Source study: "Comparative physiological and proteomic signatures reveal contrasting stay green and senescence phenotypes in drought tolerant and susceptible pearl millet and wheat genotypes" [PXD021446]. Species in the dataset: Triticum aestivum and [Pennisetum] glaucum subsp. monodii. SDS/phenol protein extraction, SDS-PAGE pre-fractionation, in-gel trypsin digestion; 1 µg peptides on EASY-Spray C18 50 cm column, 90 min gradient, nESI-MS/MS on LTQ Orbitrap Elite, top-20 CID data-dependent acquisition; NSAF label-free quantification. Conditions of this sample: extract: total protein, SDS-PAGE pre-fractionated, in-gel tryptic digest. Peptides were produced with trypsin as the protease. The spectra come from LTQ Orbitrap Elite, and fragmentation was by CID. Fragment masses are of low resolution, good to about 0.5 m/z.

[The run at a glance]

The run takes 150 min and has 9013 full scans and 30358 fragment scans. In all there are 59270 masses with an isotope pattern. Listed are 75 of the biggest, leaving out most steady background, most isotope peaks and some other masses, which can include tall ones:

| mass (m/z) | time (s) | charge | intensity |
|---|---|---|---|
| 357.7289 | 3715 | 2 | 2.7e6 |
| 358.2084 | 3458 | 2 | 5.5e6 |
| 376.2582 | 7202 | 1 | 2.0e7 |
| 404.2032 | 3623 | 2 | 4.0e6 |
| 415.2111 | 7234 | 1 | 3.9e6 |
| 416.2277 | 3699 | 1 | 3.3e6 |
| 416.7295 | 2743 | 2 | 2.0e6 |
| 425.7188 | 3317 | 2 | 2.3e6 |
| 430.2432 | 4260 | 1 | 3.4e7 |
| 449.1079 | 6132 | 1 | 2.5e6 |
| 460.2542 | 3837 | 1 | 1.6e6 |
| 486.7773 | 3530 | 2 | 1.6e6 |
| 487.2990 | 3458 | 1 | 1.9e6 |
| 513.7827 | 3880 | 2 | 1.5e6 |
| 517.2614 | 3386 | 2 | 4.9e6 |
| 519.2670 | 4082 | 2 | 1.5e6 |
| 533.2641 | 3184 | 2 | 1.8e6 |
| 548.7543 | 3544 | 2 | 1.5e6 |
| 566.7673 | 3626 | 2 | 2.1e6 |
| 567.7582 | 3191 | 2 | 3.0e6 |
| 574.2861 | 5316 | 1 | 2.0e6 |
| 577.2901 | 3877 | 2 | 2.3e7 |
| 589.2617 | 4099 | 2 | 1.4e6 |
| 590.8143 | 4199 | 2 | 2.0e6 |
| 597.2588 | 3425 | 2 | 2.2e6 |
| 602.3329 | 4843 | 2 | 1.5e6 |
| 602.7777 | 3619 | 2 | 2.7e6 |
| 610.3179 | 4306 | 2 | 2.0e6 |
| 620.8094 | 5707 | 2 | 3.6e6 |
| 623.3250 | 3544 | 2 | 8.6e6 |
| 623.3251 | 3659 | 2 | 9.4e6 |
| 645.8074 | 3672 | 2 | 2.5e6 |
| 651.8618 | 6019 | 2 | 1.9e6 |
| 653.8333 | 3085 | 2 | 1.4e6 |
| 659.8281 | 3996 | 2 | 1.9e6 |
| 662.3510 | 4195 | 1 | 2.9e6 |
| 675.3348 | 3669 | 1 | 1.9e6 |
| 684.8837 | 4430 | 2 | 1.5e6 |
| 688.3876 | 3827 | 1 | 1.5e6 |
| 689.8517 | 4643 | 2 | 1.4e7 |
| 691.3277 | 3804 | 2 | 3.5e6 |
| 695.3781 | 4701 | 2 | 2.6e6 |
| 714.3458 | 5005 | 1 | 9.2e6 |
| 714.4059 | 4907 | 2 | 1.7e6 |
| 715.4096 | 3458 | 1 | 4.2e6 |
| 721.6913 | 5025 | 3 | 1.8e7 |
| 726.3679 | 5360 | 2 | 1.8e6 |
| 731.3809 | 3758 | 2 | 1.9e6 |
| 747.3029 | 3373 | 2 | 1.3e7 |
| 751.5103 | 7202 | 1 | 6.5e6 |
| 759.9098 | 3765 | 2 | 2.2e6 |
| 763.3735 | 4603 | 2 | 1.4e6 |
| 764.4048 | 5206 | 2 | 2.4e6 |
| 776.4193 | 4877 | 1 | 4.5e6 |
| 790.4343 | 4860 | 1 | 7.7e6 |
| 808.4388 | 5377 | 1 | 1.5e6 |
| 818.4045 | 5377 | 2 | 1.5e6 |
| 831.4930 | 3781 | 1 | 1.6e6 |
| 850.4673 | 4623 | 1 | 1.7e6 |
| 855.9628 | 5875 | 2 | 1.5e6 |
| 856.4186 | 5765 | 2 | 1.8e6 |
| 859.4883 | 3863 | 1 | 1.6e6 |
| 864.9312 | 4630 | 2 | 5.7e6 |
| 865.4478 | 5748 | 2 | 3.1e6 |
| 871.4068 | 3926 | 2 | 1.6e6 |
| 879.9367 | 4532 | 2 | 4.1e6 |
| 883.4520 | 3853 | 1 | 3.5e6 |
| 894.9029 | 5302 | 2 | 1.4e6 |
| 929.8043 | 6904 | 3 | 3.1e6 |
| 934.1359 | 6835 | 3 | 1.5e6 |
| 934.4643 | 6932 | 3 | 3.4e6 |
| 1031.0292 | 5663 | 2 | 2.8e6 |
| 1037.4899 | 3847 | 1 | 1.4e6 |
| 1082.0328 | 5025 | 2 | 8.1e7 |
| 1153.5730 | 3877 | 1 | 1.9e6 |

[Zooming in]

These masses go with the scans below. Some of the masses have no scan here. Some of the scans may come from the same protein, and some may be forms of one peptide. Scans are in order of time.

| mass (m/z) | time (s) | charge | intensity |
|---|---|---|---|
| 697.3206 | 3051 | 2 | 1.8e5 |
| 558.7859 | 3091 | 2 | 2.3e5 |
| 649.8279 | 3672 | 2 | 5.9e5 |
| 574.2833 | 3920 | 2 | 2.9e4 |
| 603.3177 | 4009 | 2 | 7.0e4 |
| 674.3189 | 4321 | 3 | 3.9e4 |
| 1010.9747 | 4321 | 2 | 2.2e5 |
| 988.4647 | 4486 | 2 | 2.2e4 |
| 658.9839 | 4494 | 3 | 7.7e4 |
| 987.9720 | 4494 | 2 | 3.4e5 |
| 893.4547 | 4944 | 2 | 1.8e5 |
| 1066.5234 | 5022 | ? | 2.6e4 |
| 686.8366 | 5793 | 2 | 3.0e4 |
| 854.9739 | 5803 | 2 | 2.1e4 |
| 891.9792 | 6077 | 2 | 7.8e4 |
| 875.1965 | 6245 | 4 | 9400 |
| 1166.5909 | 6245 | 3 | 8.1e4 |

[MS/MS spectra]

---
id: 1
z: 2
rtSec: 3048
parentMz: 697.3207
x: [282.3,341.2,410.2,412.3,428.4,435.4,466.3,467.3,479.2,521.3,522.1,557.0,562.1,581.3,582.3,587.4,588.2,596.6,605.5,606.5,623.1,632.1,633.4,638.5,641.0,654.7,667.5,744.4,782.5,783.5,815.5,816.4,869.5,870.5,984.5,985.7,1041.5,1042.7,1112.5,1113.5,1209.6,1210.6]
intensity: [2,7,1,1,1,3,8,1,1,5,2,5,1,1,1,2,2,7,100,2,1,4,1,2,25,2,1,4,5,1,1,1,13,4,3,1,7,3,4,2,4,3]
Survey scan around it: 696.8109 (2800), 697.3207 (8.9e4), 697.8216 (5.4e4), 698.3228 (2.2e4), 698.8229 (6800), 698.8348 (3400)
Peak labels: 435.4: y8 2+, 466.3: y3, 467.3: y3 isotope, 521.3: y10 2+, 557.0: y11 2+, 581.3: y4, 605.5: y12 2+, 641.0: y13 2+, 782.5: y7, 783.5: y7 isotope, 869.5: y8, 870.5: y8 isotope, 984.5: y9, 985.7: y9 isotope, 1041.5: y10, 1112.5: y11, 1113.5: y11 isotope, 1209.6: y12, 1210.6: y12 isotope
Peptide candidates:
#1 [Acetyl]-AAPAGDSSGGDKYR - 99%
Source protein: Pathogen-related protein (CFC21_036095, A0A9R1F7I2, Triticum aestivum)

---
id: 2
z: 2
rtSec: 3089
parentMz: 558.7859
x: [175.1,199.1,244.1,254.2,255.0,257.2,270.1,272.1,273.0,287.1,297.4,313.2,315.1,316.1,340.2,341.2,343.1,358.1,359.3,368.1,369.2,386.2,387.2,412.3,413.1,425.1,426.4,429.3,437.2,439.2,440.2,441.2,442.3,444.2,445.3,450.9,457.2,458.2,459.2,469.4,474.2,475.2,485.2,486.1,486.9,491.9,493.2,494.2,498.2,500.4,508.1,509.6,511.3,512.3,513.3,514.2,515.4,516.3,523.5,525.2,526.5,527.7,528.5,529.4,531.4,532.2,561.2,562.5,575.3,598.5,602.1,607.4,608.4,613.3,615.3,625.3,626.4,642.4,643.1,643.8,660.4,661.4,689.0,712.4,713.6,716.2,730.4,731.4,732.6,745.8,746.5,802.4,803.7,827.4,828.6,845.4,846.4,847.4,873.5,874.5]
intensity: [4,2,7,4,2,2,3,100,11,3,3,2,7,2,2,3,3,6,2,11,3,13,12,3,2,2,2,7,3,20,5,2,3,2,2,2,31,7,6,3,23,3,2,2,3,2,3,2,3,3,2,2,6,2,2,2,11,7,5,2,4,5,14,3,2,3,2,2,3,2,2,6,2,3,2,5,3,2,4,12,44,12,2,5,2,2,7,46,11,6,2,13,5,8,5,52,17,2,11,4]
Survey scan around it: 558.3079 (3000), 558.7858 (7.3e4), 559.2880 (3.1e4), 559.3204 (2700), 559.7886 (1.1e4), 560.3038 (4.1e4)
Peak labels: 175.1: y1, 244.1: b3, 272.1: y2, 315.1: b4, 368.1: b5-H2O, 386.2: b5, 387.2: y3, 439.2: b6-H2O, 440.2: b6-H2O isotope, 457.2: b6, 458.2: b6 isotope, 474.2: y4, 475.2: y4 isotope, 515.4: y11 2+, 561.2: y5, 625.3: b8-H2O, 660.4: y6, 661.4: y6 isotope, 712.4: b9-H2O, 713.6: b9-H2O isotope, 730.4: b9, 731.4: y7, 732.6: y7 isotope, 802.4: y8, 827.4: b10-H2O, 845.4: b10, 846.4: b10 isotope, 873.5: y9, 874.5: y9 isotope
Peptide candidates:
#1 SGVAAAVSSDPR - 98%
Source protein: Peroxidase (Q05855, Triticum aestivum)

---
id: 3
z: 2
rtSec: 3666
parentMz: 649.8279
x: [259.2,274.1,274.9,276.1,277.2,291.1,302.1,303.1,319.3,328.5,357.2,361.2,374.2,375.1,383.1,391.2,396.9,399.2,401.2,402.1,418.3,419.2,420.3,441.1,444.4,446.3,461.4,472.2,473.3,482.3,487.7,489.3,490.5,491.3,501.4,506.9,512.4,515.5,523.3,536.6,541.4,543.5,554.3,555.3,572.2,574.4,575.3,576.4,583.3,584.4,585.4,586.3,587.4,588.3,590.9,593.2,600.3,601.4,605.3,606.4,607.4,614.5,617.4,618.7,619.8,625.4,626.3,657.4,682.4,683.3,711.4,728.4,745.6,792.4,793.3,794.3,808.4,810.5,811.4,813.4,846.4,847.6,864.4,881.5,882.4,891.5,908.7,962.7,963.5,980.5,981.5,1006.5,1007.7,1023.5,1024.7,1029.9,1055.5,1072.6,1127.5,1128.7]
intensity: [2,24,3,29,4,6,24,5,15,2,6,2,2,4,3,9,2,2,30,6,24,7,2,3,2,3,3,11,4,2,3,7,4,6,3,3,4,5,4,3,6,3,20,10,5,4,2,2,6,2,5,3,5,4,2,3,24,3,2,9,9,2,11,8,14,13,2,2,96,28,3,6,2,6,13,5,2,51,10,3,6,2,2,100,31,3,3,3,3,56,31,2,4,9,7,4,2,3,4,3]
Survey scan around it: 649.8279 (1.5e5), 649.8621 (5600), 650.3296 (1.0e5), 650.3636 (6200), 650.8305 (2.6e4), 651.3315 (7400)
Peak labels: 259.2: y2-NH3, 276.1: y2, 302.1: b2-NH3, 319.3: b2, 374.2: y3-NH3, 391.2: y3, 401.2: b3-NH3, 402.1: b3-NH3 isotope, 418.3: b3, 419.2: b3 isotope, 461.4: a4, 472.2: b4-NH3, 473.3: b4-NH3 isotope, 489.3: b4, 554.3: y4, 555.3: y4 isotope, 600.3: b5-NH3, 601.4: b5-NH3 isotope, 607.4: y5-H2O, 617.4: b5, 625.4: y5, 626.3: y5 isotope, 657.4: b6-NH3, 682.4: y6, 683.3: y6 isotope, 728.4: b7-NH3, 745.6: b7, 792.4: y7-H2O, 793.3: y7-NH3, 794.3: y7-NH3 isotope, 810.5: y7, 811.4: y7 isotope, 864.4: y8-NH3, 881.5: y8, 882.4: y8 isotope, 891.5: b8-NH3, 963.5: y9-NH3, 980.5: y9, 981.5: y9 isotope, 1006.5: b9-NH3, 1023.5: b9, 1127.5: y10
Peptide candidates:
#1 K[Carbamyl]FVAQGAYDTR - 90%
Source protein: Vacuolar proton pump subunit B (LOC100146092, W5HK74, Triticum aestivum)

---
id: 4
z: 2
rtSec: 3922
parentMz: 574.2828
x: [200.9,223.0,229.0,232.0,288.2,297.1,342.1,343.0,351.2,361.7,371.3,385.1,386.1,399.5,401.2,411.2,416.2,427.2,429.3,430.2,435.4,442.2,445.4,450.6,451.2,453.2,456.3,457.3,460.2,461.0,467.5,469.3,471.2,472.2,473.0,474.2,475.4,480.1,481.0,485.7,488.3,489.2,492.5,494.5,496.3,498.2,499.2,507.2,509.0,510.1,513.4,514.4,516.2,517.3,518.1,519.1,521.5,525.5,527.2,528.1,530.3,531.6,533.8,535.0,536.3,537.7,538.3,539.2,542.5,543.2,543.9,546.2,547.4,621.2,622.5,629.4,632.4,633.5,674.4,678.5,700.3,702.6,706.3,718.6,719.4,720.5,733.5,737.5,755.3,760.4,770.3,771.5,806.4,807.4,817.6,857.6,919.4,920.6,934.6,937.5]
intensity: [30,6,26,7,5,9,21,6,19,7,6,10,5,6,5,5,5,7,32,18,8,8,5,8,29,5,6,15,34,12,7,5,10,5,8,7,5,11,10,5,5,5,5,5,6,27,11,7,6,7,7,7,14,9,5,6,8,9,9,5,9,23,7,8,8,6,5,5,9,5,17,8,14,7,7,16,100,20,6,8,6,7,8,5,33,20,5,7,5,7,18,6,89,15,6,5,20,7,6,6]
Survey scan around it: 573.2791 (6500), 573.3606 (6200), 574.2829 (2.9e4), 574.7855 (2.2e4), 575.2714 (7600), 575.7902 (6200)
Peak labels: 200.9: a2, 229.0: b2, 232.0: y2, 342.1: b3, 401.2: a4, 411.2: b4-H2O, 429.3: b4, 460.2: y9 2+, 498.2: b5-H2O, 499.2: b5-H2O isotope, 516.2: b5, 632.4: y6, 633.5: y6 isotope, 700.3: b7, 719.4: y7, 720.5: y7 isotope, 806.4: y8, 807.4: y8 isotope, 919.4: y9
Peptide candidates:
#1 DLLSSPSSEGR - 99%
Source protein: Ubiquitin carboxyl-terminal hydrolase (CAMPLR22A2D_LOCUS1139, A0A7H4LD53, Triticum aestivum)

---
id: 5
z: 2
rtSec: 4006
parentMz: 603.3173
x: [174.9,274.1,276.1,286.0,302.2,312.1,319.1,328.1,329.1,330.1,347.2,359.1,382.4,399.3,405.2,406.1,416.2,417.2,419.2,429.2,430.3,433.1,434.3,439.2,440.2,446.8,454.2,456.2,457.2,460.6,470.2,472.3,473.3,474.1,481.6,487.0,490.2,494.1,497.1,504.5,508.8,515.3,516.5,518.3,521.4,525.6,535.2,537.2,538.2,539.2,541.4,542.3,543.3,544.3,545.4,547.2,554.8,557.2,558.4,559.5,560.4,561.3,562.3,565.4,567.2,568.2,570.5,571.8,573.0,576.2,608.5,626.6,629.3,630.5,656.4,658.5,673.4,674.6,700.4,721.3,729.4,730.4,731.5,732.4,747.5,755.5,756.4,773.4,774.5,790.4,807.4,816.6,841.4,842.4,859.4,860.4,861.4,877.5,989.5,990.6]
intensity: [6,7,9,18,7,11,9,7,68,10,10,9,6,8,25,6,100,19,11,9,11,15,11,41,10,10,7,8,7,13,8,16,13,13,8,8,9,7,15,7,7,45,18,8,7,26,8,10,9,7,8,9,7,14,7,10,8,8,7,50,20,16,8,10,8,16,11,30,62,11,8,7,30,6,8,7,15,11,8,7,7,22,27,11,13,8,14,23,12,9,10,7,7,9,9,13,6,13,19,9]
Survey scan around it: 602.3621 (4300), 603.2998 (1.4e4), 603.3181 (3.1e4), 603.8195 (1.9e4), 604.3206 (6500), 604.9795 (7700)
Peak labels: 286.0: b3, 329.1: y3, 405.2: a4, 416.2: y4, 417.2: y4 isotope, 433.1: b4, 439.2: b8 2+, 515.3: y5, 516.5: y5 isotope, 518.3: y9 2+, 673.4: b6-H2O, 773.4: y7, 774.5: y7 isotope, 790.4: b7, 859.4: b8-H2O, 860.4: b8-NH3, 861.4: b8-NH3 isotope, 877.5: b8
Peptide candidates:
#1 IGDFK[Carbamyl]SVSPGR - 70%
Source protein: Pathogen-related protein (CFC21_036095, A0A9R1F7I2, Triticum aestivum), if the peptide is right

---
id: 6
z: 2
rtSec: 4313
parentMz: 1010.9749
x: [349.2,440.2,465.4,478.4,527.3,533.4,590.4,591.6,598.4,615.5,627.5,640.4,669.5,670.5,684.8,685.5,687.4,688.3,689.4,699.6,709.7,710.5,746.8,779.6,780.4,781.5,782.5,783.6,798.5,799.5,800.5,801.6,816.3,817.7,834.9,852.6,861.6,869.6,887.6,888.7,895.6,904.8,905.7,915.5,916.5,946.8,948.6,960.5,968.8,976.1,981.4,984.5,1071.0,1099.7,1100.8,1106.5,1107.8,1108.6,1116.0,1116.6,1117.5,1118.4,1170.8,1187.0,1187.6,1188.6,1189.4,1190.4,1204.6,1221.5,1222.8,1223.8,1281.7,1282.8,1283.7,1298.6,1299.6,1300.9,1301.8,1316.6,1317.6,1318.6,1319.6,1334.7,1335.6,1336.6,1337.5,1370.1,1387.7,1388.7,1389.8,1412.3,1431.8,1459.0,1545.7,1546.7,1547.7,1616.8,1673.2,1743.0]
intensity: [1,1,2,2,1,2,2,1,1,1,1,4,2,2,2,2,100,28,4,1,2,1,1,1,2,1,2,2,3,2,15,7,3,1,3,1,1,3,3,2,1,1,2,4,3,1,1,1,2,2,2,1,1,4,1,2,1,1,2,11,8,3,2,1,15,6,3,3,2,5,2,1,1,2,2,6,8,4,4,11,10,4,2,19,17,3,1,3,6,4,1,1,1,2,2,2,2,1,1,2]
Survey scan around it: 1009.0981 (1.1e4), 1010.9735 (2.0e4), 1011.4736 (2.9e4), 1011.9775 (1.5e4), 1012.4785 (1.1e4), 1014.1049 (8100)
Peak labels: 590.4: y6, 687.4: y7, 688.3: y7 isotope, 782.5: y8-H2O, 800.5: y8, 801.6: y8 isotope, 816.3: b9-H2O, 887.6: b10-H2O, 888.7: b10-H2O isotope, 915.5: y9, 916.5: y9 isotope, 1099.7: y11-NH3, 1100.8: y11-NH3 isotope, 1106.5: b12, 1116.6: y11, 1117.5: y11 isotope, 1187.6: y12, 1188.6: y12 isotope, 1204.6: b13-NH3, 1221.5: b13, 1283.7: y13-NH3, 1316.6: b14-H2O, 1334.7: b14, 1335.6: b14 isotope, 1387.7: y14, 1388.7: y14 isotope, 1545.7: y16, 1546.7: y16 isotope
Peptide candidates:
#1 DSTTASASLANSDLPGPSSSR - 99%
Source protein: Peroxidase (Q05855, Triticum aestivum)

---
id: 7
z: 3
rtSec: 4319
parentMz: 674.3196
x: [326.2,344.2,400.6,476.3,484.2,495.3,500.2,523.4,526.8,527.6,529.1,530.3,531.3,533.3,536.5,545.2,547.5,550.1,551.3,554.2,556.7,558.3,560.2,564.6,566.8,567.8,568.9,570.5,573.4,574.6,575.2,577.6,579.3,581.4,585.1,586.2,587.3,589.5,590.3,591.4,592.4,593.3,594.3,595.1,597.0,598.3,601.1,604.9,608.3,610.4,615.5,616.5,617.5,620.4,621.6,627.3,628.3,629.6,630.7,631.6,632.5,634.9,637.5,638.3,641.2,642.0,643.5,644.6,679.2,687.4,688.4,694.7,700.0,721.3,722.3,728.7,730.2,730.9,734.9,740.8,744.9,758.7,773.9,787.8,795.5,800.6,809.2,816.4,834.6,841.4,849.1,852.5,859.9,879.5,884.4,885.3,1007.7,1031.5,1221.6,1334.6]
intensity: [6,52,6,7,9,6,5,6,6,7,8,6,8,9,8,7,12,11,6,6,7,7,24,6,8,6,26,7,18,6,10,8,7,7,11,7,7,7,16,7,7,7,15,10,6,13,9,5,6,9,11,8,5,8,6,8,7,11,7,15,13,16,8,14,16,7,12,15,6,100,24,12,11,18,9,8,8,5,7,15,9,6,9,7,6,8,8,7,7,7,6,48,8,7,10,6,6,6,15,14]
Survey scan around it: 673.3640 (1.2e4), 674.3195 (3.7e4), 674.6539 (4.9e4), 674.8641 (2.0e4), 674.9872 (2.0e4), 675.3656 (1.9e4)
Same neutral mass as scan 6, in a different charge state and at about the same time. Recurring here: that scan's b13, b14, y6 and y7.
Peak labels: 344.2: y7 2+, 476.3: b5, 533.3: y5, 590.3: y6, 591.4: y6 isotope, 594.3: y12 2+, 687.4: y7, 688.4: y7 isotope, 694.7: y14 2+, 721.3: b8, 722.3: b8 isotope, 730.2: y15 2+, 744.9: b16 2+, 773.9: y16 2+, 809.2: y17 2+, 816.4: b9-H2O, 1221.6: b13, 1334.6: b14
Peptide candidates:
#1 DSTTASASLANSDLPGPSSSR - 99%
Source protein: Peroxidase (Q05855, Triticum aestivum)

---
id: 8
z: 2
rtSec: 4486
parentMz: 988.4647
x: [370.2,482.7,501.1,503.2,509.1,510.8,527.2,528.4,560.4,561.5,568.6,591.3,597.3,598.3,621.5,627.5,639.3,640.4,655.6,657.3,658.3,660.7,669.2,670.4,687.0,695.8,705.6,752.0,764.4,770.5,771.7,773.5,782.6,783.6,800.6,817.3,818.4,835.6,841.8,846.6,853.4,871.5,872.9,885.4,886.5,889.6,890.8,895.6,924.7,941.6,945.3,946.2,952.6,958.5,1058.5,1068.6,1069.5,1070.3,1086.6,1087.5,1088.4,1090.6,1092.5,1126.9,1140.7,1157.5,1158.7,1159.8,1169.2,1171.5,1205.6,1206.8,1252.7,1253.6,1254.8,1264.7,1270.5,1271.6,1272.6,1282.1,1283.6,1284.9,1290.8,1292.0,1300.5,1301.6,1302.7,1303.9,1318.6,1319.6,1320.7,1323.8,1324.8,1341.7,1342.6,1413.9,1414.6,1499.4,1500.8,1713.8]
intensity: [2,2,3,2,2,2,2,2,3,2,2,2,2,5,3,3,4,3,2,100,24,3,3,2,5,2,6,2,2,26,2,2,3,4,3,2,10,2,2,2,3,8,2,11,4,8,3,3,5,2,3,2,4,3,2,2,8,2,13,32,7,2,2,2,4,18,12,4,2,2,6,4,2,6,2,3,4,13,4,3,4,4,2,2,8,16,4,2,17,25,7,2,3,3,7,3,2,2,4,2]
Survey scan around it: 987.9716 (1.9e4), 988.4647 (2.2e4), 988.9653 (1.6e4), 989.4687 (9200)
Peak labels: 503.2: y5, 560.4: y6, 639.3: y7-H2O, 657.3: y7, 658.3: y7 isotope, 770.5: y8, 771.7: y8 isotope, 818.4: b9, 871.5: b10-H2O, 885.4: y9, 886.5: y9 isotope, 889.6: b10, 890.8: b10 isotope, 1069.5: y11-H2O, 1070.3: y11-H2O isotope, 1087.5: y11, 1088.4: y11 isotope, 1253.6: y13-H2O, 1254.8: y13-H2O isotope, 1271.6: y13, 1272.6: y13 isotope, 1301.6: b14-H2O, 1319.6: b14, 1320.7: b14 isotope, 1342.6: y14, 1500.8: y16
Peptide candidates:
#1 DSTTASAALAN[Deamidated]SDLPGPGSSR - 80%
#2 DSTTASAALANSDLPGPGSSR at M+1 - 5%
Source protein: a variant or close relative of Peroxidase (Q05855, Triticum aestivum)

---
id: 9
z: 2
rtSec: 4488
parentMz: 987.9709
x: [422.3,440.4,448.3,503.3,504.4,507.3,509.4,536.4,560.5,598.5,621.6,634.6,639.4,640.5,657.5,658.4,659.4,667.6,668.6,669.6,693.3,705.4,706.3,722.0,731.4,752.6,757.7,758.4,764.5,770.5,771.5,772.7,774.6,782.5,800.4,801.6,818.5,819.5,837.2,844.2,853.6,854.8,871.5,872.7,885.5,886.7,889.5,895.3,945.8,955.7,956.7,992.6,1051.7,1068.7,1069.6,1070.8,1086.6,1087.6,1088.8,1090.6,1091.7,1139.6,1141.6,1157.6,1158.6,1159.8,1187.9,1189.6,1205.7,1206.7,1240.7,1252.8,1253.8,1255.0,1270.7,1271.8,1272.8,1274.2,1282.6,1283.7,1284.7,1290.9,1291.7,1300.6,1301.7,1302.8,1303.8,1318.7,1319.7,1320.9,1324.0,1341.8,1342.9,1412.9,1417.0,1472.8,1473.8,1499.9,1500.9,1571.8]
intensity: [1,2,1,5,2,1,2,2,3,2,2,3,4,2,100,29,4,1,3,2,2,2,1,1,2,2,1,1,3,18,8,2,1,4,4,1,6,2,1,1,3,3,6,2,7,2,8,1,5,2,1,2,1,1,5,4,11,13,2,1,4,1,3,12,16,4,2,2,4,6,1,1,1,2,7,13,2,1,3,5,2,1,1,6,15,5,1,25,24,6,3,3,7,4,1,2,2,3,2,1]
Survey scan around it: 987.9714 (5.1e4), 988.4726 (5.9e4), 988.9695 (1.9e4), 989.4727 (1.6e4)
Peak labels: 503.3: y5, 639.4: y7-H2O, 640.5: y7-H2O isotope, 657.5: y7, 658.4: y7 isotope, 705.4: b8, 770.5: y8, 771.5: y8 isotope, 800.4: b9-H2O, 801.6: b9-H2O isotope, 818.5: b9, 819.5: b9 isotope, 871.5: b10-H2O, 885.5: y9, 886.7: y9 isotope, 889.5: b10, 1069.6: y11-NH3, 1086.6: y11, 1157.6: y12, 1205.7: b13, 1270.7: y13, 1300.6: b14-H2O, 1301.7: b14-NH3, 1302.8: b14-NH3 isotope, 1318.7: b14, 1319.7: b14 isotope, 1341.8: y14, 1412.9: y15, 1499.9: y16, 1500.9: y16 isotope
Peptide candidates:
#1 DSTTASAALANSDLPGPGSSR - 99%
Source protein: a variant or close relative of Peroxidase (Q05855, Triticum aestivum)

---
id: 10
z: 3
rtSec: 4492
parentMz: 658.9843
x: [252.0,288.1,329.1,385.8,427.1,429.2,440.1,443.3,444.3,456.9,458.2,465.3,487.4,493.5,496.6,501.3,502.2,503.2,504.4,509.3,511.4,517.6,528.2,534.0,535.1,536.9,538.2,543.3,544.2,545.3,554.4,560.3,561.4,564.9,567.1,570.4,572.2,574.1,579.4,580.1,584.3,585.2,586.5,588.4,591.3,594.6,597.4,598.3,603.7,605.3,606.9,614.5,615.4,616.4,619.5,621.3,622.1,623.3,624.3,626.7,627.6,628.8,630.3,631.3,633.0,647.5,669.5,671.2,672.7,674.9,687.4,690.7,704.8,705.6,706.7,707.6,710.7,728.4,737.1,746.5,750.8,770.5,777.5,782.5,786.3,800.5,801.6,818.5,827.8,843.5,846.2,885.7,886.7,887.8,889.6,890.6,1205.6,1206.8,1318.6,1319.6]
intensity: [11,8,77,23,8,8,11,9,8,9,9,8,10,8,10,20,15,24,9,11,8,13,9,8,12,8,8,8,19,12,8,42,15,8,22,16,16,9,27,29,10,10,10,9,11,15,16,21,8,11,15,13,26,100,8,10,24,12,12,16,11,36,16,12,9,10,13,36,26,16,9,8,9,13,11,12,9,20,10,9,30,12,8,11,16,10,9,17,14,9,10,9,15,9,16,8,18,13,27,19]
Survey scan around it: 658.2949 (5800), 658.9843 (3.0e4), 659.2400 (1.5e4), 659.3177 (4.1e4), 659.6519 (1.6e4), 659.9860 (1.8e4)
The same neutral mass as scan 9, at another charge and at about the same time. Recurring here: scan 9's b9, b13, b14, y5 and y8.
Peak labels: 329.1: y7 2+, 458.2: b5-H2O, 503.2: y5, 504.4: y5 isotope, 536.9: b12-H2O 2+, 543.3: y6-NH3, 560.3: y6, 561.4: y6 isotope, 579.4: y12 2+, 616.4: b7-H2O, 671.2: y14 2+, 737.1: b16 2+, 770.5: y8, 818.5: b9, 1205.6: b13, 1318.6: b14, 1319.6: b14 isotope
Peptide candidates:
#1 DSTTASAALANSDLPGPGSSR - 99%
Source protein: a variant or close relative of Peroxidase (Q05855, Triticum aestivum)

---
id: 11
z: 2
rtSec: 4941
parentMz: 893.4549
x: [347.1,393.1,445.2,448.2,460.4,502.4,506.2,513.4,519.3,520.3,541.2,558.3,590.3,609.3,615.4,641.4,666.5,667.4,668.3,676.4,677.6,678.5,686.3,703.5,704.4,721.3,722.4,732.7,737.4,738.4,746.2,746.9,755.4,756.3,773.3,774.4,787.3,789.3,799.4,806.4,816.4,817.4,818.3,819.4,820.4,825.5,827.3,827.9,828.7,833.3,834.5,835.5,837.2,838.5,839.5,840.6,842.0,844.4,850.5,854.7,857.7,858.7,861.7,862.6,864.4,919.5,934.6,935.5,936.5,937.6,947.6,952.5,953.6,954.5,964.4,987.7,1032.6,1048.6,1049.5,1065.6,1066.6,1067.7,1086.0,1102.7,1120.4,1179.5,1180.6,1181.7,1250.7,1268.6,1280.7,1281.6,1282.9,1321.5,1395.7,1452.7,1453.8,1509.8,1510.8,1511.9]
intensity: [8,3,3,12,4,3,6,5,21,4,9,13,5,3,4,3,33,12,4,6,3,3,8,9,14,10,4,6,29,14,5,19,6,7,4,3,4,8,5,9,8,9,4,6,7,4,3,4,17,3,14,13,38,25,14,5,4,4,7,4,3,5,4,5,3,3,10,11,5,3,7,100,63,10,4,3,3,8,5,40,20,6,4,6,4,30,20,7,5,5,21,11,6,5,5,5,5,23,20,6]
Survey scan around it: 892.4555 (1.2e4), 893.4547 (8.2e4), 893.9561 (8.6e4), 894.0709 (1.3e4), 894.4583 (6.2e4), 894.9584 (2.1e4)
Peak labels: 347.1: y3, 448.2: y4, 502.4: y5-NH3, 506.2: b5, 519.3: y5, 520.3: y5 isotope, 666.5: y6, 667.4: y6 isotope, 704.4: b7-NH3, 721.3: b7, 722.4: b7 isotope, 737.4: y7, 738.4: y7 isotope, 755.4: y15 2+, 806.4: a8, 816.4: b8-H2O, 817.4: b8-NH3, 818.3: b8-NH3 isotope, 834.5: b8, 837.2: y16 2+, 838.5: y8, 839.5: y8 isotope, 934.6: y9-H2O, 935.5: y9-NH3, 936.5: y9-NH3 isotope, 952.5: y9, 953.6: y9 isotope, 1048.6: y10-NH3, 1065.6: y10, 1066.6: y10 isotope, 1179.5: y11, 1180.6: y11 isotope, 1280.7: y12, 1281.6: y12 isotope, 1395.7: y13, 1452.7: y14, 1453.8: y14 isotope, 1509.8: y15, 1510.8: y15 isotope
Peptide candidates:
#1 IYGGDTNINTAFATSLK - 99%
Source protein: Peroxidase (Q05855, Triticum aestivum)

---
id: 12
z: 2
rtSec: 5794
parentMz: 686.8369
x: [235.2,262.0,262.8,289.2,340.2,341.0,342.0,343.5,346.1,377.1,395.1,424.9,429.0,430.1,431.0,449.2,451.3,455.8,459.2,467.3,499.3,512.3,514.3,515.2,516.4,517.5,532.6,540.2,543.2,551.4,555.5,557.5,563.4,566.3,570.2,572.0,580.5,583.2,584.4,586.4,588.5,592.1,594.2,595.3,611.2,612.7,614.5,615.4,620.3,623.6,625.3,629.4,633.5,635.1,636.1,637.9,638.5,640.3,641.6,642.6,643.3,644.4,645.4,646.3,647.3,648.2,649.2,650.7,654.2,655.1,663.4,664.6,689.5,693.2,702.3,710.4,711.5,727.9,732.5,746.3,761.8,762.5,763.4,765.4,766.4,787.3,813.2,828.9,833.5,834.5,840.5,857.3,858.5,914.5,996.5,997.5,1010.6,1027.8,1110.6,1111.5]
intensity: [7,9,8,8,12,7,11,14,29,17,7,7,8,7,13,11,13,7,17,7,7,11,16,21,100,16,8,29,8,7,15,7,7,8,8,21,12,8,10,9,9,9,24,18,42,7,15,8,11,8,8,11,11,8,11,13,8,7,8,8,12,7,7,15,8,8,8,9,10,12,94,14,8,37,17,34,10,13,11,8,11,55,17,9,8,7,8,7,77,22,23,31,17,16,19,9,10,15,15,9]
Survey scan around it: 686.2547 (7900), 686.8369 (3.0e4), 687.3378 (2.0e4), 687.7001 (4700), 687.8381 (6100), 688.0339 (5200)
Peak labels: 235.2: a2, 289.2: y2, 346.1: y3, 377.1: b3, 459.2: y4, 512.3: a4, 516.4: y5, 517.5: y5 isotope, 540.2: b4, 583.2: a5, 594.2: b5-NH3, 611.2: b5, 629.4: y11 2+, 645.4: y6-H2O, 646.3: y6-NH3, 647.3: y6-NH3 isotope, 663.4: y6, 710.4: b6, 711.5: b6 isotope, 762.5: y7, 763.4: y7 isotope, 833.5: y8, 834.5: y8 isotope, 857.3: b7, 858.5: b7 isotope, 914.5: b8, 996.5: y9, 997.5: y9 isotope, 1110.6: y10, 1111.5: y10 isotope
Peptide candidates:
#1 DFNYAVFGLGNR - 99%
Source protein: NADPH--cytochrome P450 reductase (LOC123190722, A0A3B6B5Y5, Triticum aestivum)

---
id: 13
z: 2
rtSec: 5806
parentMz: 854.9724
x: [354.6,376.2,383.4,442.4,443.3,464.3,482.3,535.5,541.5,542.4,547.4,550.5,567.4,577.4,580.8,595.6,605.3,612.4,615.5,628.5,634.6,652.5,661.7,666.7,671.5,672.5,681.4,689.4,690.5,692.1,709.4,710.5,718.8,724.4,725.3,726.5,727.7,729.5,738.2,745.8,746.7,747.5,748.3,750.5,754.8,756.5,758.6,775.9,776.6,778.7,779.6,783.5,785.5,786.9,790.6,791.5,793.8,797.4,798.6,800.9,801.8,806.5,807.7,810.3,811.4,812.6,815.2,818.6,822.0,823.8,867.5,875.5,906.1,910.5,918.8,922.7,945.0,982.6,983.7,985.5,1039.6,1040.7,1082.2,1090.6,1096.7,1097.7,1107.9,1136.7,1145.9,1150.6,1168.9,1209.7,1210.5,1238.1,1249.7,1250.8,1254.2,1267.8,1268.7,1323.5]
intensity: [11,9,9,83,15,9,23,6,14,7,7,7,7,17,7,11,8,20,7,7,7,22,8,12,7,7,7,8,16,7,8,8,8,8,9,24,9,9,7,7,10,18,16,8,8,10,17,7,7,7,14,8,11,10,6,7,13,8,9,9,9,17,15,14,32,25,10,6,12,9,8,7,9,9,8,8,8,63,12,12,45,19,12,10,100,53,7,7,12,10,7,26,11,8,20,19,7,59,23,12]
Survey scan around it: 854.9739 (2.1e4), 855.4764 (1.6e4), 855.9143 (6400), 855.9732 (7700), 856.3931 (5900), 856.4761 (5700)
Peak labels: 442.4: y4, 443.3: y4 isotope, 482.3: b5-H2O, 541.5: y5, 612.4: y6, 652.5: b7-H2O, 709.4: b8-H2O, 790.6: y16 2+, 798.6: y7, 806.5: b9-H2O, 867.5: y8-H2O, 982.6: y9, 983.7: y9 isotope, 1039.6: y10, 1040.7: y10 isotope, 1096.7: y11, 1097.7: y11 isotope, 1150.6: b12-H2O, 1209.7: y12, 1249.7: b13-H2O, 1250.8: b13-H2O isotope, 1267.8: b13, 1268.7: b13 isotope
Peptide candidates:
#1 EGTVLLGGPSWAVPLGR - 99%
Source protein: a variant or close relative of Peroxidase (Q05855, Triticum aestivum)

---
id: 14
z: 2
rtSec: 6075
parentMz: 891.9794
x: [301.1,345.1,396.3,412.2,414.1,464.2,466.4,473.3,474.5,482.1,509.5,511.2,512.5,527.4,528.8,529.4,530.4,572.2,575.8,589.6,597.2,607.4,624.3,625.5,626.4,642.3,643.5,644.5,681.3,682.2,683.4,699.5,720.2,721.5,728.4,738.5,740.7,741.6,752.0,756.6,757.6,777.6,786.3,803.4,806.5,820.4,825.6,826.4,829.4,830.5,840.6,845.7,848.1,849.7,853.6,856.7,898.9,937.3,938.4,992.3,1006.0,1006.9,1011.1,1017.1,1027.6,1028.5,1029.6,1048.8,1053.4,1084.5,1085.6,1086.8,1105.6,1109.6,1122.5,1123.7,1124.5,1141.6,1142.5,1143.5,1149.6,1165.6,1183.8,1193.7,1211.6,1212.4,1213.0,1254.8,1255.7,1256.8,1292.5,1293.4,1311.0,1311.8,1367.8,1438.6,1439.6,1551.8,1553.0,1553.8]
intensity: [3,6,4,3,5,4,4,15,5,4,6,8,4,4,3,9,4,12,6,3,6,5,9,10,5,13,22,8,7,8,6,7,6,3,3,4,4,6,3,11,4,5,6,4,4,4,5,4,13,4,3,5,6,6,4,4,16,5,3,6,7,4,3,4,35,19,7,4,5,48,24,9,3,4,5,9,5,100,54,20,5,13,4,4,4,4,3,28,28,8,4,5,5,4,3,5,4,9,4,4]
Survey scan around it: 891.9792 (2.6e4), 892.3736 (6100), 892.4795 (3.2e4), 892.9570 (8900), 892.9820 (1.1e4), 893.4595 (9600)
Peak labels: 473.3: y4, 474.5: y4 isotope, 511.2: b5-H2O, 529.4: b5, 530.4: b5 isotope, 572.2: y5, 624.3: b6-H2O, 625.5: b6-NH3 or y6-H2O, 642.3: b6, 643.5: y6, 644.5: y6 isotope, 681.3: b7-H2O, 682.2: b7-NH3, 699.5: b7, 738.5: b8-H2O, 756.6: b8, 757.6: b8 isotope, 829.4: y7, 830.5: y7 isotope, 853.6: b9, 1027.6: y9, 1028.5: y9 isotope, 1084.5: y10, 1085.6: y10 isotope, 1122.5: b11-H2O, 1123.7: y11-H2O or b11-NH3, 1141.6: y11, 1142.5: y11 isotope, 1193.7: b12-H2O, 1211.6: b12, 1254.8: y12, 1367.8: y13, 1438.6: b14, 1439.6: b14 isotope, 1551.8: b15, 1553.0: b15 isotope
Peptide candidates:
#1 DSVNLLGGPTWAVQLGR - 99%
Source protein: a variant or close relative of Peroxidase (Q05855, Triticum aestivum)

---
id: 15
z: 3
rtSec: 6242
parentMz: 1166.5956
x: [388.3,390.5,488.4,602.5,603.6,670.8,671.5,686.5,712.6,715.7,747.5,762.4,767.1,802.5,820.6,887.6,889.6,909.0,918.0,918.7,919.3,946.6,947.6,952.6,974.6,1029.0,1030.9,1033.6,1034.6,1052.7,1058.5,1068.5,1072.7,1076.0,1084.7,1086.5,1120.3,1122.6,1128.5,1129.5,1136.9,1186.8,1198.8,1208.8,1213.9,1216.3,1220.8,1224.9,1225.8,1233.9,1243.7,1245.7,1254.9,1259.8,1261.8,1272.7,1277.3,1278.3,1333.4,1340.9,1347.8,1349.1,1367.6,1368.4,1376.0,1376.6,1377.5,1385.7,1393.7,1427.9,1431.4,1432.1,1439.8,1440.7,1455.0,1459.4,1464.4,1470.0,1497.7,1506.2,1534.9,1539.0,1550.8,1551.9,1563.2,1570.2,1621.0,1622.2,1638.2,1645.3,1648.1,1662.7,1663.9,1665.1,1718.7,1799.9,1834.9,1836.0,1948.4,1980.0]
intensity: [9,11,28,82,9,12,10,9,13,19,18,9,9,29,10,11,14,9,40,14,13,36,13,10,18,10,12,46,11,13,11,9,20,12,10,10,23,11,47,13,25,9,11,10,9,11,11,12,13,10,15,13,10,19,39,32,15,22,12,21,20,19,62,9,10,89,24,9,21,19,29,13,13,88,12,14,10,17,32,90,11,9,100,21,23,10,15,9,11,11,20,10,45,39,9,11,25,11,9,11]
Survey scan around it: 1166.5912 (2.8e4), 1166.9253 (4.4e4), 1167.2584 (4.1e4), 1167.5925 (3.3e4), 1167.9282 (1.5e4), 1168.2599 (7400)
Peak labels: 488.4: y4, 602.5: y5, 603.6: y5 isotope, 747.5: b7, 802.5: y7, 889.6: y8, 918.0: y17 2+, 946.6: y9, 947.6: y9 isotope, 974.6: y18 2+, 1033.6: y10, 1034.6: y10 isotope, 1072.7: b10, 1128.5: y21 2+, 1186.8: b11, 1213.9: y23 2+, 1225.8: b12-H2O, 1243.7: b12, 1261.8: y12, 1349.1: b26 2+, 1376.6: y26 2+, 1506.2: b29 2+, 1550.8: b15, 1551.9: b15 isotope, 1662.7: b32 2+, 1663.9: b16, 1665.1: b16 isotope, 1834.9: y17, 1836.0: y17 isotope
Peptide candidates:
#1 IFNGSGK[Carbamyl]PIDNGPPILPEAYLDISGSSINPSER - 85%
Source protein: Vacuolar proton pump subunit B (LOC100146092, W5HK74, Triticum aestivum)

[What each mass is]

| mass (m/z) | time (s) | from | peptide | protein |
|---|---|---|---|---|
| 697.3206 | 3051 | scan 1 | [Acetyl]-AAPAGDSSGGDKYR | Pathogen-related protein (A0A9R1F7I2) |
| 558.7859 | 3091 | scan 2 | SGVAAAVSSDPR | Peroxidase (Q05855) |
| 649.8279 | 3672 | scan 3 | K[Carbamyl]FVAQGAYDTR | Vacuolar proton pump subunit B (W5HK74) |
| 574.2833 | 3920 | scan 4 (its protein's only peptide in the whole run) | DLLSSPSSEGR | Ubiquitin carboxyl-terminal hydrolase (A0A7H4LD53) (rests on one peptide) |
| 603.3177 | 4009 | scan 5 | IGDFK[Carbamyl]SVSPGR (uncertain) | Pathogen-related protein (A0A9R1F7I2), if the peptide is right |
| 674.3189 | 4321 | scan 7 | DSTTASASLANSDLPGPSSSR | Peroxidase (Q05855) |
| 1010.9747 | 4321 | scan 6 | DSTTASASLANSDLPGPSSSR | Peroxidase (Q05855) |
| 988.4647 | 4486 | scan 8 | DSTTASAALAN[Deamidated]SDLPGPGSSR (uncertain) | a variant or close relative of Peroxidase (Q05855) |
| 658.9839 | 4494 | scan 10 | DSTTASAALANSDLPGPGSSR | a variant or close relative of Peroxidase (Q05855) |
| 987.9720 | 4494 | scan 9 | DSTTASAALANSDLPGPGSSR | a variant or close relative of Peroxidase (Q05855) |
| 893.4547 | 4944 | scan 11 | IYGGDTNINTAFATSLK | Peroxidase (Q05855) |
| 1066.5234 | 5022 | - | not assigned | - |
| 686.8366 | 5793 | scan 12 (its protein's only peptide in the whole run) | DFNYAVFGLGNR | NADPH--cytochrome P450 reductase (A0A3B6B5Y5) (rests on one peptide) |
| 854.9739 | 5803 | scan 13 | EGTVLLGGPSWAVPLGR | a variant or close relative of Peroxidase (Q05855) |
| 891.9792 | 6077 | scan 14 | DSVNLLGGPTWAVQLGR | a variant or close relative of Peroxidase (Q05855) |
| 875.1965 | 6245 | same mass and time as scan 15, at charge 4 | IFNGSGK[Carbamyl]PIDNGPPILPEAYLDISGSSINPSER | Vacuolar proton pump subunit B (W5HK74) |
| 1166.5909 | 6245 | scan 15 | IFNGSGK[Carbamyl]PIDNGPPILPEAYLDISGSSINPSER | Vacuolar proton pump subunit B (W5HK74) |

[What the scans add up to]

- Scans 2, 6, 7, 8, 9, 10, 11, 13 and 14: 6 peptides of Peroxidase (Q05855, Triticum aestivum) or of its close relatives.
- Scans 3 and 15: 2 peptides of Vacuolar proton pump subunit B (LOC100146092, W5HK74, Triticum aestivum). These scans cover residues 105-137 and 439-449 of its 488 residues.